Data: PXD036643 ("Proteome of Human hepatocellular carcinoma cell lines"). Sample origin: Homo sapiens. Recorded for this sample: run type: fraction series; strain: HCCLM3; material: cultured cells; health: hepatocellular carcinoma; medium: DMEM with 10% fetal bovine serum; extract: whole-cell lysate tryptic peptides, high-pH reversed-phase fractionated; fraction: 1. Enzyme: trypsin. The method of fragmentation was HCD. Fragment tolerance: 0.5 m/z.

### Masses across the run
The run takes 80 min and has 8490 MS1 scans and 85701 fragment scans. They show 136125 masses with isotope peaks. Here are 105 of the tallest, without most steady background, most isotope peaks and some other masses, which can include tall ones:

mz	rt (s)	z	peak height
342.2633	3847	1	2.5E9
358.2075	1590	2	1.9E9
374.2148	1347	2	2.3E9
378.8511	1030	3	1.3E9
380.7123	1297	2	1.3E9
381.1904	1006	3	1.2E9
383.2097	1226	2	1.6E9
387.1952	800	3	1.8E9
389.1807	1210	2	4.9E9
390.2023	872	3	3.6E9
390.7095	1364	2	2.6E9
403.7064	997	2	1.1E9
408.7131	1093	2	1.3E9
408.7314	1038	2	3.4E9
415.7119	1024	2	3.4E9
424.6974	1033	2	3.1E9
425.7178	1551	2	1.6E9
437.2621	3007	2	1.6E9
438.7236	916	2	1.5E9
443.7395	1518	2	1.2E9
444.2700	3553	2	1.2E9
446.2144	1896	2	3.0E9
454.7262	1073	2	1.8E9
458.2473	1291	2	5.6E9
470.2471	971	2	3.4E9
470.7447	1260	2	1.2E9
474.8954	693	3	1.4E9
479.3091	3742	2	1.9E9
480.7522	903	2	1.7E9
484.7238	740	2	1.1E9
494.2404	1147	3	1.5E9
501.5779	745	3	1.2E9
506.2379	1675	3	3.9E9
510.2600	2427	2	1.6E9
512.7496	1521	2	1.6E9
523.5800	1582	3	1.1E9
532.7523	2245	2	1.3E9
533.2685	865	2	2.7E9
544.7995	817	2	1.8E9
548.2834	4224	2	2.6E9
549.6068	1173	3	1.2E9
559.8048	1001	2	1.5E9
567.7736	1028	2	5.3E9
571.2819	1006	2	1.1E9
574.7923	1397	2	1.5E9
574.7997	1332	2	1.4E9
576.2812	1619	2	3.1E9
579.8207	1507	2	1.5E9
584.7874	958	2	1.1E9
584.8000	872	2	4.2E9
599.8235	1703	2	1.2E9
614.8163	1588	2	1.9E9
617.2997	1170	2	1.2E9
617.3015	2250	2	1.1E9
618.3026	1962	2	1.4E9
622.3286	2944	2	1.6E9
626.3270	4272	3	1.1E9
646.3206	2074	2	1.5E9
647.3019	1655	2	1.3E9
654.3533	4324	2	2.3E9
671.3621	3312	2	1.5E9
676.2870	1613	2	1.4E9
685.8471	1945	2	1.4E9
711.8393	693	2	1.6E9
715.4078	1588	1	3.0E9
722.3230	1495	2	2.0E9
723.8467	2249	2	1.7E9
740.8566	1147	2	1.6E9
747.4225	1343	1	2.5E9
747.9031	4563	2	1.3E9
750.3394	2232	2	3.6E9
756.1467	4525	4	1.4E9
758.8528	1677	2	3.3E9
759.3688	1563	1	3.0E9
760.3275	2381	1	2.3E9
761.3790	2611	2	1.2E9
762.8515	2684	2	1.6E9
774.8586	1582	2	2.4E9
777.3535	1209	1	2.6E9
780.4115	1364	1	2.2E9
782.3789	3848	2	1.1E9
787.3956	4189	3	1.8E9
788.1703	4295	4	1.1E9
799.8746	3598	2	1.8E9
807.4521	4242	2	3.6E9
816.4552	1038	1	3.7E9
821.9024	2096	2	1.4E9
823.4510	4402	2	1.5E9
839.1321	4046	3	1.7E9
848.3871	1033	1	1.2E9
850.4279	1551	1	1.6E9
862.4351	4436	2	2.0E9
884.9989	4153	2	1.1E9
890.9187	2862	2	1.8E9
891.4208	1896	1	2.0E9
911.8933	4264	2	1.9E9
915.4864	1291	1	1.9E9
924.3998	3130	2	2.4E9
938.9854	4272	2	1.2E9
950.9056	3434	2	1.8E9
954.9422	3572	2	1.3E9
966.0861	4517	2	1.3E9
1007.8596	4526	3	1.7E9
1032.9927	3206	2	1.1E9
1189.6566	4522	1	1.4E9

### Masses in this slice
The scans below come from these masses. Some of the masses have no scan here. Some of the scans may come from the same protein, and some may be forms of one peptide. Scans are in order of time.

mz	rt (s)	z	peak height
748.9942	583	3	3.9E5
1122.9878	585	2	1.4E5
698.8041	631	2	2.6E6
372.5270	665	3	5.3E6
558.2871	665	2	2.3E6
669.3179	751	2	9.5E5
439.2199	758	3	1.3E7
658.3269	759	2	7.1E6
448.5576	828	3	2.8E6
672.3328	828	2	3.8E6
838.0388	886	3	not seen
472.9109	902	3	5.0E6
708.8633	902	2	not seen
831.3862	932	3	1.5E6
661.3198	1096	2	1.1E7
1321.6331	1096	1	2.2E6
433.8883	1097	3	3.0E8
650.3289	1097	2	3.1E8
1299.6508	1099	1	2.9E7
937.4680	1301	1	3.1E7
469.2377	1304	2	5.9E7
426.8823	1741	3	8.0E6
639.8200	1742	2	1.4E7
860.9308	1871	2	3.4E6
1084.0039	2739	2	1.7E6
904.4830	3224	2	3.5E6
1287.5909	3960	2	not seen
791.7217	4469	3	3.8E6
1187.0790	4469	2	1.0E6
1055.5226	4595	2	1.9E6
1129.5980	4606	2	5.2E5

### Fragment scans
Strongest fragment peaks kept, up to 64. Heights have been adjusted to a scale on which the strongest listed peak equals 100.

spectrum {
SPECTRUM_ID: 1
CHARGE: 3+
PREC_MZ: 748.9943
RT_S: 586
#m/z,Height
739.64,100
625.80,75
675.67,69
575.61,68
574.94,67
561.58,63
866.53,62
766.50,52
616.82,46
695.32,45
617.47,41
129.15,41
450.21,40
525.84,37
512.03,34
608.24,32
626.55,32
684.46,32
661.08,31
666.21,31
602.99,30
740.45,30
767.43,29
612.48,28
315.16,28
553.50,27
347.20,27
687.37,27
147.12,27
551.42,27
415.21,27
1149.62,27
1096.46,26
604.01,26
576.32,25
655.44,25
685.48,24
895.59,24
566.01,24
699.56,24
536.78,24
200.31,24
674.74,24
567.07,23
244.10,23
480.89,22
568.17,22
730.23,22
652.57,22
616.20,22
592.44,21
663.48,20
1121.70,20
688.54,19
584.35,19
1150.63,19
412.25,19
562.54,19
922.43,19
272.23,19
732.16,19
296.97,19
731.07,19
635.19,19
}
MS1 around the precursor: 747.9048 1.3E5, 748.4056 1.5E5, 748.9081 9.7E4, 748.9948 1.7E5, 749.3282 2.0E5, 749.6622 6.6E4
Peptide matches:
1) KDAPSSSSSNSTSNEASGTSSEK: 0.99
Peak annotations:
147.12  y1
450.21  y4
608.24  y6
695.32  y7
766.50  y8
1096.46  y11
244.10  b2
315.16  b3
412.25  b4
1149.62  b12
575.61  b12++
675.67  b14++
129.15  y1-H2O
767.43  y8 13C
1150.63  b12 13C

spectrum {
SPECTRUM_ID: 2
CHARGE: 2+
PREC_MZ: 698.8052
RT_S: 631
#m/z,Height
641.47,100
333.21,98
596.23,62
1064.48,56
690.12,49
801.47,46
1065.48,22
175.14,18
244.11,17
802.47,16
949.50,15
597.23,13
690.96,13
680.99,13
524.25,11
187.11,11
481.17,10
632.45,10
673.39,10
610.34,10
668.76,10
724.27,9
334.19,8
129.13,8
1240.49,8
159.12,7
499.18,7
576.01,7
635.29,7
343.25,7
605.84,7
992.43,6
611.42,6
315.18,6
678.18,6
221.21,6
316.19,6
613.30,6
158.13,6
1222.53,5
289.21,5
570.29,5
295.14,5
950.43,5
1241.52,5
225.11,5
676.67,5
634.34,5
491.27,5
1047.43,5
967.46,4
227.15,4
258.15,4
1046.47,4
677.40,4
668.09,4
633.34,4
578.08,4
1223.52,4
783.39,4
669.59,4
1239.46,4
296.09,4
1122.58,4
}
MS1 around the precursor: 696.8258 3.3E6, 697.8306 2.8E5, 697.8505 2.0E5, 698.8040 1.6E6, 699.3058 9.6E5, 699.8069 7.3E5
Peptide matches:
1) DAAGSGDKPGADTGR, carrying a sodium ion in place of a proton (+21.982 Da) at an undetermined site: 0.90
Peak annotations:
175.14  y1
333.21  y3
673.39  y7
801.47  y8
570.29  y12++
605.84  y13++
641.47  y14++
187.11  b2
258.15  b3
596.23  b7
724.27  b8
949.50  b11
1064.48  b12
1222.53  b14
158.13  y1-NH3
783.39  y8-H2O
1122.58  y12-NH3
632.45  y14-H2O++
1046.47  b12-H2O
1047.43  b12-NH3
159.12  a2
690.12  parent-H2O++
597.23  b7 13C
802.47  y8 13C
950.43  b11 13C
1223.52  b14 13C

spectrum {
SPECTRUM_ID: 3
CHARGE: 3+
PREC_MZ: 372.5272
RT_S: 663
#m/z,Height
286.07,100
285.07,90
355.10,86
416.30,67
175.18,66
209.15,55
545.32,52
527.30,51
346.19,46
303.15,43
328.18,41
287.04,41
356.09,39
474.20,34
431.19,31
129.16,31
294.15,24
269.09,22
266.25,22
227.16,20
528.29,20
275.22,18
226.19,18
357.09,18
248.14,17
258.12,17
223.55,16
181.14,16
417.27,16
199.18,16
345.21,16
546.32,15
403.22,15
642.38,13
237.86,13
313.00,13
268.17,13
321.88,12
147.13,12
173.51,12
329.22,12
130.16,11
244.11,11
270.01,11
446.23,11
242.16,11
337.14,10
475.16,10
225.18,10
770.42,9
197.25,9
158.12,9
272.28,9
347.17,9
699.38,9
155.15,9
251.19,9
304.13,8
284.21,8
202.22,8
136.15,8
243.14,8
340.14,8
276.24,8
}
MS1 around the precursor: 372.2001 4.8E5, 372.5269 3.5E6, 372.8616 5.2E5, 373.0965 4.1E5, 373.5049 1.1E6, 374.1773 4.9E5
Peptide matches:
1) AHHAGPELQR: 0.99
Peak annotations:
175.18  y1
303.15  y2
416.30  y3
545.32  y4
642.38  y5
321.88  y5++
699.38  y6
770.42  y7
209.15  b2
346.19  b3
474.20  b5
237.86  b5++
286.07  b6++
158.12  y1-NH3
328.18  b3-H2O
181.14  a2
475.16  b5 13C
546.32  y4 13C

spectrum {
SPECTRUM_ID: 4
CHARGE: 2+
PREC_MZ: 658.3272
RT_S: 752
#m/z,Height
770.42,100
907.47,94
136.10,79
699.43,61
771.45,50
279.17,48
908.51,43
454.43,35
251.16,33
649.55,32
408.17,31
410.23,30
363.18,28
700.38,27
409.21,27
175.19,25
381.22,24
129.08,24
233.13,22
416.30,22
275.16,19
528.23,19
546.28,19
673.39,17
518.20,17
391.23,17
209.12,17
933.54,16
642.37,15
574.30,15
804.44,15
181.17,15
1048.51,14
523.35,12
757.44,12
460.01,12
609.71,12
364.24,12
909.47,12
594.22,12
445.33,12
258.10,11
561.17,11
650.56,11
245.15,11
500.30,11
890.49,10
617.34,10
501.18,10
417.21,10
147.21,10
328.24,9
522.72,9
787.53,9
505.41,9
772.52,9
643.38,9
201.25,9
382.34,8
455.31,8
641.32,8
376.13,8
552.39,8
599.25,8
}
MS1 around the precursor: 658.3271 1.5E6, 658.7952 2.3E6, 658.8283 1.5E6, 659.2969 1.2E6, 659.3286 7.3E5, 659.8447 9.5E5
Against scan 3, this peptide measures about 200.08 Da heavier. The peaks in common include scan 3's y1, y3, y5, y6 and y7. Moved by the same mass: scan 3's b2 to 409.21 (b4 here), b3 to 546.28 (b5 here).
Peptide matches:
1) EAAHHAGPELQR: 0.99
Peak annotations:
175.19  y1
416.30  y3
642.37  y5
699.43  y6
770.42  y7
907.47  y8
454.43  y8++
201.25  b2
409.21  b4
546.28  b5
617.34  b6
890.49  y8-NH3
391.23  b4-H2O
528.23  b5-H2O
599.25  b6-H2O
381.22  a4
518.20  a5
649.55  parent-H2O++
700.38  y6 13C
908.51  y8 13C

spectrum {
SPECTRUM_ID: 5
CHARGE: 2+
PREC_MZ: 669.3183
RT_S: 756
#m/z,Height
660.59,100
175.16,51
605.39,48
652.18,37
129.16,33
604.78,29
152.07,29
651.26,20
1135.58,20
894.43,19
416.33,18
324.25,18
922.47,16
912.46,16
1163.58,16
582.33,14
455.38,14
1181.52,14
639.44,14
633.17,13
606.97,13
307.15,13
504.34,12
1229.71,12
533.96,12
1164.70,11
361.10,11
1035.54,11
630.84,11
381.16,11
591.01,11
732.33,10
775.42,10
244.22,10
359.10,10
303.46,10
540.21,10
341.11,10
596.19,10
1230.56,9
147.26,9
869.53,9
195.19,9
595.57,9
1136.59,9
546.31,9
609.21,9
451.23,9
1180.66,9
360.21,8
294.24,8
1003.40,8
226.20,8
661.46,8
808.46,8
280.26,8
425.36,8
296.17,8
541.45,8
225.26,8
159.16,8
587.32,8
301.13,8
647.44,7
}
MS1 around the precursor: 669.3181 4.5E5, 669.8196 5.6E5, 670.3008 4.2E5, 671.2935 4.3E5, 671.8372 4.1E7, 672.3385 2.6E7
Peptide matches: unassigned

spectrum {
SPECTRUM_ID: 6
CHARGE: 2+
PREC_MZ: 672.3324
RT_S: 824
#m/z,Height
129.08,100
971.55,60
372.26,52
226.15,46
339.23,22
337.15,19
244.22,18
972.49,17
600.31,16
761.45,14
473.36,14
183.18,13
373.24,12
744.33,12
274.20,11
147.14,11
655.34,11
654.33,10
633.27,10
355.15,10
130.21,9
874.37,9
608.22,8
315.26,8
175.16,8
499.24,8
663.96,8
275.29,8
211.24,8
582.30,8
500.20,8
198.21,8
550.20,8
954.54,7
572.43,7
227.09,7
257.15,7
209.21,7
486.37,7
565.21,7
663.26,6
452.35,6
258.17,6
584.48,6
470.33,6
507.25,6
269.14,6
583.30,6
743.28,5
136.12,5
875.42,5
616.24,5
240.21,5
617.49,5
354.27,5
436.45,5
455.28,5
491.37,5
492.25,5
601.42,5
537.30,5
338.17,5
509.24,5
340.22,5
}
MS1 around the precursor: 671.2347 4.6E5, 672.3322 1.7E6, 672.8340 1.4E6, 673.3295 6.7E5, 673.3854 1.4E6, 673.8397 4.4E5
Peptide matches:
1) EDKPIQC[Carbamidomethyl]TPQK: 0.99
Peak annotations:
147.14  y1
372.26  y3
473.36  y4
633.27  y5
761.45  y6
874.37  y7
971.55  y8
486.37  y8++
373.24  b3
470.33  b4
583.30  b5
972.49  b8
129.08  y1-H2O
257.15  y2-H2O
354.27  y3-H2O
455.28  y4-H2O
616.24  y5-NH3
744.33  y6-NH3
355.15  b3-H2O
452.35  b4-H2O
875.42  y7 13C

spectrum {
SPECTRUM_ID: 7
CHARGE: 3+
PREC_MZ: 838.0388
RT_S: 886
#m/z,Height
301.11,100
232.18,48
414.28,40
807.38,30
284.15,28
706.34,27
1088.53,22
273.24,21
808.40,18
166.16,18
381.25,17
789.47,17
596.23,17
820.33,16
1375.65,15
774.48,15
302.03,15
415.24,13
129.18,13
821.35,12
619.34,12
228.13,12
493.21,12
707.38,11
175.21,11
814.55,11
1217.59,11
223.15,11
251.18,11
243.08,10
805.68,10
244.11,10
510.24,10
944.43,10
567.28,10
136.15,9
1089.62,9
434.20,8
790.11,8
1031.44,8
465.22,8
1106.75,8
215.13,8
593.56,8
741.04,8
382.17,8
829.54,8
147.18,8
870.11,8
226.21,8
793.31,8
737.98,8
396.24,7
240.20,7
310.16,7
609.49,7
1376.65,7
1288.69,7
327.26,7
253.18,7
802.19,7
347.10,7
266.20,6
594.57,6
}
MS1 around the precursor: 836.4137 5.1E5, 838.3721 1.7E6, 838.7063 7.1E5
Peptide matches:
1) YHLVDKEHDSAEGSHTSGQSN[Deamidated]GR: 0.99
Peak annotations:
175.21  y1
232.18  y2
347.10  y3
434.20  y4
619.34  y6
310.16  y6++
706.34  y7
807.38  y8
944.43  y9
1031.44  y10
1088.53  y11
1217.59  y12
609.49  y12++
1288.69  y13
1375.65  y14
814.55  y16++
1106.75  y21++
301.11  b2
414.28  b3
215.13  y2-NH3
789.47  y8-H2O
870.11  y17-H2O++
396.24  b3-H2O
273.24  a2
136.15  imm Y
415.24  b3 13C
707.38  y7 13C
808.40  y8 13C
1089.62  y11 13C
1376.65  y14 13C

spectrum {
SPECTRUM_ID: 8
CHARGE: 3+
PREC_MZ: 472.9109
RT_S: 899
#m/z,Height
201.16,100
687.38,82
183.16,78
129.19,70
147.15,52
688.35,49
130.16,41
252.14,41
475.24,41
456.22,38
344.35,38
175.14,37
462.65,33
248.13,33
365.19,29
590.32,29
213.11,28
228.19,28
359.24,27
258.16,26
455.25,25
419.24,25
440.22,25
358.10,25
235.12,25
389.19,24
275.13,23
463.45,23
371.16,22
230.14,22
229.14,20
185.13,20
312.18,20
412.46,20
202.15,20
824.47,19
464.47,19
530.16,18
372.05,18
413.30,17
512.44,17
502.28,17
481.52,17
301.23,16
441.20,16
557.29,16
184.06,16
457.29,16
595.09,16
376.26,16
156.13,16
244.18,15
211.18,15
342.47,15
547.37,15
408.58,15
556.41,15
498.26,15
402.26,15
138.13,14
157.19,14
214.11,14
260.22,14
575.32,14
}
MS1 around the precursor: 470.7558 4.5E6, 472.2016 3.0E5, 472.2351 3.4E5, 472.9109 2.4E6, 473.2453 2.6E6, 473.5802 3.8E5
Peptide matches:
1) EVINHHPDVQTK: 0.99
Peak annotations:
147.15  y1
248.13  y2
376.26  y3
475.24  y4
590.32  y5
687.38  y6
344.35  y6++
824.47  y7
481.52  y8++
595.09  y10++
456.22  b4
129.19  y1-H2O
230.14  y2-H2O
575.32  b5-H2O
201.16  a2
688.35  y6 13C

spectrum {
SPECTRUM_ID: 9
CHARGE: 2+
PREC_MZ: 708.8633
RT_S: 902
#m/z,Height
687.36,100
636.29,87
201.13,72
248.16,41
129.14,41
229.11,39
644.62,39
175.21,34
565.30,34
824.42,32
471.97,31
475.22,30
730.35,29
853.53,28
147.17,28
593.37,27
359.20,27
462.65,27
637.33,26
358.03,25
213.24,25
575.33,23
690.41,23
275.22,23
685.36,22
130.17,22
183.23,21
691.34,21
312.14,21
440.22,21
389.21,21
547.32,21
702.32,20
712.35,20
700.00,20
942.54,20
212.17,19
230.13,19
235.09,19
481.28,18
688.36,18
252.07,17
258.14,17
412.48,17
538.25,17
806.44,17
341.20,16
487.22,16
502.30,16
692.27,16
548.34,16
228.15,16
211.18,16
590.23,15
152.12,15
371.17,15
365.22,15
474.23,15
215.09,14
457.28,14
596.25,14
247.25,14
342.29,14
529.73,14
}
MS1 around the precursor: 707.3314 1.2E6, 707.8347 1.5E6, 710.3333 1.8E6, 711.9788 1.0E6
The same neutral mass as scan 8, at another charge and at about the same time. Shared peaks include scan 8's y1, y2, y4, y5, y6, y7 and y8++.
Peptide matches:
1) EVINHHPDVQTK: 0.99
Peak annotations:
147.17  y1
248.16  y2
475.22  y4
590.23  y5
687.36  y6
824.42  y7
481.28  y8++
538.25  y9++
644.62  y11++
229.11  b2
593.37  b5
730.35  b6
942.54  b8
471.97  b8++
636.29  b11++
129.14  y1-H2O
359.20  y3-NH3
457.28  y4-H2O
806.44  y7-H2O
211.18  b2-H2O
575.33  b5-H2O
712.35  b6-H2O
201.13  a2
565.30  a5
700.00  parent-H2O++
688.36  y6 13C

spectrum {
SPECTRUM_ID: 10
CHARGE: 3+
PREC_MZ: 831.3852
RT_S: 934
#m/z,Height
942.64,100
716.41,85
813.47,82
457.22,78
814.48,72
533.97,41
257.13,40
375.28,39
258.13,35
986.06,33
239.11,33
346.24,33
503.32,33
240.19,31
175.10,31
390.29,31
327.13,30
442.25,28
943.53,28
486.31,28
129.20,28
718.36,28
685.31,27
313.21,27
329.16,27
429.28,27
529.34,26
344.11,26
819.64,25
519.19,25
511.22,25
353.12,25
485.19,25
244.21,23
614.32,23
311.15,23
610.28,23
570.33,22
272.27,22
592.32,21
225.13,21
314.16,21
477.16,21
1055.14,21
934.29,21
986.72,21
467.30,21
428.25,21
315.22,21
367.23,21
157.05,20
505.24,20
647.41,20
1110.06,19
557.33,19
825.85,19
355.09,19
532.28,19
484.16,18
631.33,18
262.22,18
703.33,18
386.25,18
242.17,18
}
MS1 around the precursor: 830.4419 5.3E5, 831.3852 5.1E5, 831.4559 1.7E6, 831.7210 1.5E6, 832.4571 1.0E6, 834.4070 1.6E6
Peptide matches:
1) QQQHSPESSSGSADVHSVSERPR: 0.90
Peak annotations:
175.10  y1
272.27  y2
428.25  y3
557.33  y4
533.97  y9++
942.64  y18++
986.06  y19++
257.13  b2
157.05  y1-H2O
239.11  b2-H2O
367.23  b3-H2O
592.32  b5-NH3
647.41  b13-H2O++
505.24  b4-NH3 or b9++

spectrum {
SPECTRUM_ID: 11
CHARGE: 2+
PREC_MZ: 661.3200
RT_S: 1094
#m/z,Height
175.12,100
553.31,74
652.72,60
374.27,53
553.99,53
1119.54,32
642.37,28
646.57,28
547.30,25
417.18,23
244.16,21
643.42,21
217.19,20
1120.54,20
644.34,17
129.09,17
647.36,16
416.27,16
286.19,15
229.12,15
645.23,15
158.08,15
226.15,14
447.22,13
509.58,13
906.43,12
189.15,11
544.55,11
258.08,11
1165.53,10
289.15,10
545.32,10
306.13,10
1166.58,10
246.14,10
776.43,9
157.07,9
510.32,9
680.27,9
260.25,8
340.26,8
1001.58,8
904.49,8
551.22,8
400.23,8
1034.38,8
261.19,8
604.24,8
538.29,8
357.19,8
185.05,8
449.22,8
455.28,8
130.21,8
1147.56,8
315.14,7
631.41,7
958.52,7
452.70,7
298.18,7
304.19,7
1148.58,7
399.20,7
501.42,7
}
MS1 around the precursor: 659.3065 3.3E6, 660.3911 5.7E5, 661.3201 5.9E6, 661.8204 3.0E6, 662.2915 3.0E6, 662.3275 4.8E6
Peptide matches:
1) SESPKEPEQLR with a sodium ion in place of a proton (+21.982 Da) (unlocalised): 0.90
Peak annotations:
175.12  y1
416.27  y3
642.37  y5
553.31  y9++
217.19  b2
304.19  b3
680.27  b6
906.43  b8
1034.38  b9
1147.56  b10
157.07  y1-H2O
158.08  y1-NH3
399.20  y3-NH3
776.43  y6-NH3
904.49  y7-NH3
1001.58  y8-NH3
286.19  b3-H2O
189.15  a2
652.72  parent-H2O++

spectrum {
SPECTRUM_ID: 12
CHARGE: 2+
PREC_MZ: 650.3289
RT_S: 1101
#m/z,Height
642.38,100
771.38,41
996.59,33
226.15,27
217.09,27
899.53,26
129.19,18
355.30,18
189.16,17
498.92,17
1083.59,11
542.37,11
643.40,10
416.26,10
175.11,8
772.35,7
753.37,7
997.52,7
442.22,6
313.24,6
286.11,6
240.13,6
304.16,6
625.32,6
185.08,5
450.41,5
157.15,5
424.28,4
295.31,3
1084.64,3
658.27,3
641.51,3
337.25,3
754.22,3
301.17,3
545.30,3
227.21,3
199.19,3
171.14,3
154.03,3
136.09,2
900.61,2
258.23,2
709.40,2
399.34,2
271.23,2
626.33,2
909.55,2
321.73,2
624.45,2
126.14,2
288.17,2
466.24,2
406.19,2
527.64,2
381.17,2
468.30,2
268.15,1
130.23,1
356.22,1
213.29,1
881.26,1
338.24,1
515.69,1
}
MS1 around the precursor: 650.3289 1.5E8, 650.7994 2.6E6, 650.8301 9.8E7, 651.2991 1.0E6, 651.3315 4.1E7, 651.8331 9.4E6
Compared with scan 11, this peptide measures about 21.98 Da lighter. The peaks in common include scan 11's b2, b3, y1, y3 and y5. Moved by the same mass, divided by the ion's charge: scan 11's b6 to 658.27, y9++ to 542.37.
Peptide matches:
1) SESPKEPEQLR: 0.99
Peak annotations:
175.11  y1
288.17  y2
416.26  y3
545.30  y4
642.38  y5
771.38  y6
899.53  y7
450.41  y7++
996.59  y8
498.92  y8++
1083.59  y9
542.37  y9++
217.09  b2
304.16  b3
658.27  b6
157.15  y1-H2O
271.23  y2-NH3
399.34  y3-NH3
625.32  y5-NH3
753.37  y6-H2O
199.19  b2-H2O
286.11  b3-H2O
189.16  a2
641.51  parent-H2O++
626.33  y5-NH3 13C
643.40  y5 13C
754.22  y6-H2O 13C
772.35  y6 13C
900.61  y7 13C
997.52  y8 13C
1084.64  y9 13C

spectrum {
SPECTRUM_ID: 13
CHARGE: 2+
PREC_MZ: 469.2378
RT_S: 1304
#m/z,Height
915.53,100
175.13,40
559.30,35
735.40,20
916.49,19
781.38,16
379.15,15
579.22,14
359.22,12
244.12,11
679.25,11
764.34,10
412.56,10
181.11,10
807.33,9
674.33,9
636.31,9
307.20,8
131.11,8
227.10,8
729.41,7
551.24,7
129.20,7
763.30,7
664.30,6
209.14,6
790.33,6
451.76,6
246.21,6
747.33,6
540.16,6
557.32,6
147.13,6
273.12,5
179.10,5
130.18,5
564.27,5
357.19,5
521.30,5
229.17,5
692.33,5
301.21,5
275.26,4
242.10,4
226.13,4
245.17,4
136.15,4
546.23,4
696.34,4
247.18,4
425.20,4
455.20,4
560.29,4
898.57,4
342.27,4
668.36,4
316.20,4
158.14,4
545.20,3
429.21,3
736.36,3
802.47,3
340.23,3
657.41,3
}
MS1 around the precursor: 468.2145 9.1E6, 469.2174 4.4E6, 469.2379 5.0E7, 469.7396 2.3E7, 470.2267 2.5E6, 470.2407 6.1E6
Peptide matches:
1) LQDAEIAR plus a sodium ion in place of a proton (+21.982 Da), site not determined: 0.90
Peak annotations:
175.13  y1
246.21  y2
359.22  y3
559.30  y5
696.34  y6
412.56  y7++
242.10  b2
379.15  b3
579.22  b5
692.33  b6
763.30  b7
158.14  y1-NH3
229.17  y2-NH3
342.27  y3-NH3
679.25  y6-NH3
807.33  y7-NH3
674.33  b6-H2O
551.24  a5
664.30  a6
735.40  a7
560.29  y5 13C

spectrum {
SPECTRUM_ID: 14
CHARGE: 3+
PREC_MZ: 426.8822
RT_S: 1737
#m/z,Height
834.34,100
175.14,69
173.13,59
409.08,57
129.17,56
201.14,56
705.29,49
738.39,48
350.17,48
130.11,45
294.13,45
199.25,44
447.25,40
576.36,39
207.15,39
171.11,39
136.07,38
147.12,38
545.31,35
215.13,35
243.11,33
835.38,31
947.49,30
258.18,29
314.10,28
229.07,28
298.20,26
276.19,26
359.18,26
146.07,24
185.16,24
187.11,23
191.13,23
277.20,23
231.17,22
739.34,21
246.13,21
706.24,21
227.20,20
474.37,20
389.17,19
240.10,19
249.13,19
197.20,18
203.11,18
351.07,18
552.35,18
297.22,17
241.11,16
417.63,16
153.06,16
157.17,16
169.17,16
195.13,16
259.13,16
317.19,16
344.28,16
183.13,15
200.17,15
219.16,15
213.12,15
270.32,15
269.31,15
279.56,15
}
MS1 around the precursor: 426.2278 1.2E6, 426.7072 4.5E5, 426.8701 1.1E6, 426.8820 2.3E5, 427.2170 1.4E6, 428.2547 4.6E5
Peptide matches:
1) MSLIEEEGSKR: 0.90
Peak annotations:
175.14  y1
447.25  y4
576.36  y5
705.29  y6
834.34  y7
417.63  y7++
947.49  y8
474.37  y8++
219.16  b2
191.13  a2
706.24  y6 13C
835.38  y7 13C

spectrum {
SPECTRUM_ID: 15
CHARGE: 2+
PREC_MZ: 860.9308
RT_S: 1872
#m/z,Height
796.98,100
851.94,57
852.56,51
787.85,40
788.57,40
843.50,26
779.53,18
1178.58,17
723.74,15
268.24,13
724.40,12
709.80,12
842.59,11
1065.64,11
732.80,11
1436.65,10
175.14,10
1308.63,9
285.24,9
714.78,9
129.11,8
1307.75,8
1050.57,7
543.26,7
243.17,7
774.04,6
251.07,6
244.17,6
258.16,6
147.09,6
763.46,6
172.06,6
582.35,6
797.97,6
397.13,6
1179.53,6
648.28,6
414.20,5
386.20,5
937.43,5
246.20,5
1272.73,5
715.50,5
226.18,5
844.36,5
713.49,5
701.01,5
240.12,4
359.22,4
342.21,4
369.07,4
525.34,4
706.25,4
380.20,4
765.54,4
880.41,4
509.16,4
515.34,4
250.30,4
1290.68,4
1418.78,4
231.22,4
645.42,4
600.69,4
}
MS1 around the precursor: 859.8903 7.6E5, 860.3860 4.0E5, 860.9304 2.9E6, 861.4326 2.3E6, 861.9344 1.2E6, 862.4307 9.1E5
Peptide matches:
1) QREELGQGLQGVEQK + a sodium ion in place of a proton (+21.982 Da) (site open): 0.90
Peak annotations:
147.09  y1
582.35  y5
1065.64  y10
1307.75  y12
1436.65  y13
796.98  y14++
285.24  b2
414.20  b3
543.26  b4
713.49  b6
723.74  b13++
129.11  y1-H2O
258.16  y2-NH3
1290.68  y12-NH3
709.80  y13-H2O++
268.24  b2-NH3
397.13  b3-NH3
386.20  a3
515.34  a4
787.85  b14++ or y14-H2O++
1178.58  y11 or b11-H2O
851.94  parent-H2O++

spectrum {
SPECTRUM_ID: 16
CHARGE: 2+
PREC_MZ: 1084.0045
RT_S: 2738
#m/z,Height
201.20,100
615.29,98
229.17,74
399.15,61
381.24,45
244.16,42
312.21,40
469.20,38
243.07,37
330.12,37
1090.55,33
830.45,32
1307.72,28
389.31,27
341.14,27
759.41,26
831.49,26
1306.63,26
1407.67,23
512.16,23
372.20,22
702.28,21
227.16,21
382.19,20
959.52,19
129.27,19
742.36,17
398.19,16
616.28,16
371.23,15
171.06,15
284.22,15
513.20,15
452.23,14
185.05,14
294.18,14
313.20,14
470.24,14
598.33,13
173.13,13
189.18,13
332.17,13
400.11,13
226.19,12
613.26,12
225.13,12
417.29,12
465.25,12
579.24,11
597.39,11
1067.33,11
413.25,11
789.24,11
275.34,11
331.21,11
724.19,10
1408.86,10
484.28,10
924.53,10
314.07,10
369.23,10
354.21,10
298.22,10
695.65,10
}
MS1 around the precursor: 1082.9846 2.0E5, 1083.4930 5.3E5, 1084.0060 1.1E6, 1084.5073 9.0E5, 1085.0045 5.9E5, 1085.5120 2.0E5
Peptide matches:
1) DLTSLETTSEMEAGSPENKK: 0.99
Peak annotations:
275.34  y2
389.31  y3
615.29  y5
702.28  y6
759.41  y7
830.45  y8
959.52  y9
1090.55  y10
1306.63  y12
1407.67  y13
229.17  b2
330.12  b3
417.29  b4
371.23  y3-H2O
372.20  y3-NH3
597.39  y5-H2O
598.33  y5-NH3
312.21  b3-H2O
399.15  b4-H2O
201.20  a2
742.36  b7-H2O or y7-NH3
400.11  b4-H2O 13C
616.28  y5 13C
1408.86  y13 13C

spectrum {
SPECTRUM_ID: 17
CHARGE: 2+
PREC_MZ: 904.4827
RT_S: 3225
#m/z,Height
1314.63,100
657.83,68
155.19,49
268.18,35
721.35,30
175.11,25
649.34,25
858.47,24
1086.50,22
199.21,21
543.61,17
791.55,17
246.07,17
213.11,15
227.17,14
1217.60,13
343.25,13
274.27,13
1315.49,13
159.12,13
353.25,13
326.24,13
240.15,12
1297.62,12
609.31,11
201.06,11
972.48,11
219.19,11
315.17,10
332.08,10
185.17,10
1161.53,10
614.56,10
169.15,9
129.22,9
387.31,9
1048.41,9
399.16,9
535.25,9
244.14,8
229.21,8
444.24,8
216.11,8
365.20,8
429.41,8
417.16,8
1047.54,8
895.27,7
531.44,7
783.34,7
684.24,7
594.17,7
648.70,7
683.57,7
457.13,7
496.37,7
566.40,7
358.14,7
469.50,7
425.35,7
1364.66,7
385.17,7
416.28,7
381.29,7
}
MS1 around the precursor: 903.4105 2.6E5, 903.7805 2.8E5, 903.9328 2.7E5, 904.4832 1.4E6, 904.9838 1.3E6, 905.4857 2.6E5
Peptide matches:
1) ILPGLPMNNHGNYIVR: 0.99
Peak annotations:
175.11  y1
274.27  y2
387.31  y3
721.35  y6
858.47  y7
972.48  y8
1086.50  y9
1217.60  y10
609.31  y10++
1314.63  y11
657.83  y11++
791.55  y14++
227.17  b2
381.29  b4
1297.62  y11-NH3
199.21  a2
353.25  a4
1315.49  y11 13C

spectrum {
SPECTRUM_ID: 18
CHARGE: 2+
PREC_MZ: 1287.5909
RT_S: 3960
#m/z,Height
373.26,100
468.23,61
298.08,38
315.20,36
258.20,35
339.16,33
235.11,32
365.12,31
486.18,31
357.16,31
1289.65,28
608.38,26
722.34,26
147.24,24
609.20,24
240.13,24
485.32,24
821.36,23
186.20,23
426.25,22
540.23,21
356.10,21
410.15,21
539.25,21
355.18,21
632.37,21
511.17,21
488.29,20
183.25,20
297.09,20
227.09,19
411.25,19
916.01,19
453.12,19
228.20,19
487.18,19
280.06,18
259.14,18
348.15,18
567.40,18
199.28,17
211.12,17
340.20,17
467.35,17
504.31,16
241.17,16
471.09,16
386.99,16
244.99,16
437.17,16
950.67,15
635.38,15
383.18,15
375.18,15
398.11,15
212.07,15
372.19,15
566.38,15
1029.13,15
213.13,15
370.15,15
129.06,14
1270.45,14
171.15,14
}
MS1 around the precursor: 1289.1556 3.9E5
Peptide matches:
1) QGELEEEDENLPIQEVSFDPEK: 0.90
Peak annotations:
147.24  y1
373.26  y3
488.29  y4
635.38  y5
722.34  y6
821.36  y7
950.67  y8
186.20  b2
315.20  b3
129.06  y1-H2O
258.20  y2-H2O
355.18  y3-H2O
297.09  b3-H2O
298.08  b3-NH3
410.15  b4-H2O
539.25  b5-H2O
540.23  b5-NH3

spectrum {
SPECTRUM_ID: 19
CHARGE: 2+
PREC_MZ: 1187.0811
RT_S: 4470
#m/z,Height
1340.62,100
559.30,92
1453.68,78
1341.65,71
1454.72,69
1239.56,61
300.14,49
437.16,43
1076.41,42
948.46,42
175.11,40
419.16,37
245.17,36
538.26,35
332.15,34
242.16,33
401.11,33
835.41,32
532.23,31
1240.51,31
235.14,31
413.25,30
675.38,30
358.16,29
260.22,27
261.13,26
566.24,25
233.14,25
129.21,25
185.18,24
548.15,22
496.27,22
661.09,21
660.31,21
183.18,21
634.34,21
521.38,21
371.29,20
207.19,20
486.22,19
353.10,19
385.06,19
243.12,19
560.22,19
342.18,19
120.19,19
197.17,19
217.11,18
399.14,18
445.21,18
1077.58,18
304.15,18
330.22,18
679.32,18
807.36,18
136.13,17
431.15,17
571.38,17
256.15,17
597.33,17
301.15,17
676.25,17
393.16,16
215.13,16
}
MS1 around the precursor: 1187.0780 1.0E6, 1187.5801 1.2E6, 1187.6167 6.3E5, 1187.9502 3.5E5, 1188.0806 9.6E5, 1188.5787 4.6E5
Peptide matches:
1) FSSDELQILTYQLC[Carbamidomethyl]HTYVR: 0.98
Peak annotations:
175.11  y1
538.26  y4
675.38  y5
835.41  y6
948.46  y7
1076.41  y8
1239.56  y9
1340.62  y10
1453.68  y11
235.14  b2
566.24  b5
679.32  b6
807.36  b7
256.15  y2-H2O
217.11  b2-H2O
304.15  b3-H2O
548.15  b5-H2O
207.19  a2
419.16  b4-H2O or y3-H2O
437.16  b4 or y3
136.13  imm Y
676.25  y5 13C
1077.58  y8 13C
1240.51  y9 13C
1341.65  y10 13C
1454.72  y11 13C

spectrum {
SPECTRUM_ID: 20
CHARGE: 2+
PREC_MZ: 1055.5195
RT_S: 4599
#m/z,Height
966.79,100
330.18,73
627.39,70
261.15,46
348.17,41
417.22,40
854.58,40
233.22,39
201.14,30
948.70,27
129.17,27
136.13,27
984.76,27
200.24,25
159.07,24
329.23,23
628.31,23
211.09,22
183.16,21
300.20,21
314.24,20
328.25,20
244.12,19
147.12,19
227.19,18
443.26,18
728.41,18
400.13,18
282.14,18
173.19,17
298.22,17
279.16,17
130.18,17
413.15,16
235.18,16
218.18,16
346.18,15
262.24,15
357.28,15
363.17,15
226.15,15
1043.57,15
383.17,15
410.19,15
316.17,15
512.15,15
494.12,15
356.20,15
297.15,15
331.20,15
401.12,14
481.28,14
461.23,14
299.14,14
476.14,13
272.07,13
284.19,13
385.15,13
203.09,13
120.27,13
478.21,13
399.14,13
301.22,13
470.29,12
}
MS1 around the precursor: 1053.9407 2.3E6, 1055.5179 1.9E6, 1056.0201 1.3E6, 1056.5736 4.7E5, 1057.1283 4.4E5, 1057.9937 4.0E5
Peptide matches:
1) LFSLLSDC[Carbamidomethyl]MWETPIAQAK: 0.99
Peak annotations:
147.12  y1
218.18  y2
346.18  y3
417.22  y4
627.39  y6
728.41  y7
1043.57  y9
261.15  b2
348.17  b3
461.23  b4
129.17  y1-H2O
201.14  y2-NH3
328.25  y3-H2O
330.18  b3-H2O
443.26  b4-H2O
233.22  a2
159.07  imm W
628.31  y6 13C

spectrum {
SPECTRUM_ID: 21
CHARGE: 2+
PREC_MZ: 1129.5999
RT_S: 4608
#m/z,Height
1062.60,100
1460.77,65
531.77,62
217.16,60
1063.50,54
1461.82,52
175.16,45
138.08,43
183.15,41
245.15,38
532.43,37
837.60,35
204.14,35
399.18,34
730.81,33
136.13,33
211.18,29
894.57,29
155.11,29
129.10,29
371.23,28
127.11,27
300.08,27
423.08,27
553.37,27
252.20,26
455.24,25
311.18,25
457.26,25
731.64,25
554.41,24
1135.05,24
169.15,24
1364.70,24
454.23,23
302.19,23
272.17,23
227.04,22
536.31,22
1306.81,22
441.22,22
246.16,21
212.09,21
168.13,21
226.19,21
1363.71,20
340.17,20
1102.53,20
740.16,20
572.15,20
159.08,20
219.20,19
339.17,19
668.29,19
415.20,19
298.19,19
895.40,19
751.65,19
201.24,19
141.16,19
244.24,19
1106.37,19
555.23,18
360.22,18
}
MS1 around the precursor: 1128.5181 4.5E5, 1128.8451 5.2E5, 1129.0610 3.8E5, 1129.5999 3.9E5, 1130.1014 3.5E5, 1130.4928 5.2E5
Peptide matches:
1) EVDPLPFPGPFPAGPLAVAGGPR: 0.99
Peak annotations:
175.16  y1
272.17  y2
457.26  y5
837.60  y9
894.57  y10
1062.60  y12
531.77  y12++
1306.81  y14
1363.71  y15
1460.77  y16
730.81  y16++
441.22  b4
1364.70  b13
311.18  y3-H2O
211.18  b2-H2O
536.31  b5-H2O
201.24  a2
1063.50  y12 13C
1461.82  y16 13C

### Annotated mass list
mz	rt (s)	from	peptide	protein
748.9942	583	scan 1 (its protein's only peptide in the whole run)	KDAPSSSSSNSTSNEASGTSSEK	ZBTB11 (rests on one peptide)
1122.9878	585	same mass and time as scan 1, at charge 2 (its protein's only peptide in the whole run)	KDAPSSSSSNSTSNEASGTSSEK	ZBTB11 (rests on one peptide)
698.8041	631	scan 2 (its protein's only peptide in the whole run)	DAAGSGDKPGADTGR plus a sodium ion in place of a proton (+21.982 Da), site not determined	MRPL53 (rests on one peptide)
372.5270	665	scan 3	AHHAGPELQR	SLC4A7
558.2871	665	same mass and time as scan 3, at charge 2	AHHAGPELQR	SLC4A7
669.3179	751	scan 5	unassigned	-
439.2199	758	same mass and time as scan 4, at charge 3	EAAHHAGPELQR	SLC4A7
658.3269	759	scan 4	EAAHHAGPELQR	SLC4A7
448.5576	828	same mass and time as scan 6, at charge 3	EDKPIQC[Carbamidomethyl]TPQK	TUT7
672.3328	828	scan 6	EDKPIQC[Carbamidomethyl]TPQK	TUT7
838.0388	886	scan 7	YHLVDKEHDSAEGSHTSGQSN[Deamidated]GR	AGO2
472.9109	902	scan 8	EVINHHPDVQTK	TUT7
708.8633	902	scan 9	EVINHHPDVQTK	TUT7
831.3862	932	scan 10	QQQHSPESSSGSADVHSVSERPR	HERC1
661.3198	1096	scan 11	SESPKEPEQLR plus a sodium ion in place of a proton (+21.982 Da), site not determined	HNRNPA1 (or a close relative)
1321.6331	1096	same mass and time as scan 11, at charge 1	SESPKEPEQLR plus a sodium ion in place of a proton (+21.982 Da), site not determined	HNRNPA1 (or a close relative)
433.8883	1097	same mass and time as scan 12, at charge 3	SESPKEPEQLR	HNRNPA1 (or a close relative)
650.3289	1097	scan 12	SESPKEPEQLR	HNRNPA1 (or a close relative)
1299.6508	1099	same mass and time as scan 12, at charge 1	SESPKEPEQLR	HNRNPA1 (or a close relative)
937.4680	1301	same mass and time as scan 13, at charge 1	LQDAEIAR, carrying a sodium ion in place of a proton (+21.982 Da) at an undetermined site	S100A6
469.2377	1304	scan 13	LQDAEIAR with a sodium ion in place of a proton (+21.982 Da); the site is not settled	S100A6
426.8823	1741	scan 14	MSLIEEEGSKR	PYGL
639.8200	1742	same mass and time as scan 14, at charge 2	MSLIEEEGSKR	PYGL
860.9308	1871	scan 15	QREELGQGLQGVEQK with a sodium ion in place of a proton (+21.982 Da); the site is not settled	CKAP4
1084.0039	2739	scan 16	DLTSLETTSEMEAGSPENKK	TUT7
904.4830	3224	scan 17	ILPGLPMNNHGNYIVR	ETFDH
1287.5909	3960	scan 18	QGELEEEDENLPIQEVSFDPEK	HERC1
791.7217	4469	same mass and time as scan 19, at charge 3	FSSDELQILTYQLC[Carbamidomethyl]HTYVR	AGO2
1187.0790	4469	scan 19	FSSDELQILTYQLC[Carbamidomethyl]HTYVR	AGO2
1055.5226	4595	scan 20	LFSLLSDC[Carbamidomethyl]MWETPIAQAK	HERC1
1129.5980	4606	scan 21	EVDPLPFPGPFPAGPLAVAGGPR	ESRRA

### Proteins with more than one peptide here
- Scans 3 and 4: 2 peptides of Sodium bicarbonate cotransporter 3 (SLC4A7, Q9Y6M7). These scans cover residues 566-577 of its 1214 residues.
- Scans 6, 8, 9 and 16: 3 peptides of Terminal uridylyltransferase 7 (TUT7, Q5VYS8). These scans cover residues 158-177, 656-667 and 1407-1417 of its 1495 residues.
- Scans 7 and 19: 2 peptides of Protein argonaute-2 (AGO2, Q9UKV8). These scans cover residues 774-792 and 815-837 of its 859 residues.
- Scans 10, 18 and 20: 3 peptides of Probable E3 ubiquitin-protein ligase HERC1 (HERC1, Q15751). These scans cover residues 129-151, 1984-2001 and 2018-2039 of its 4861 residues.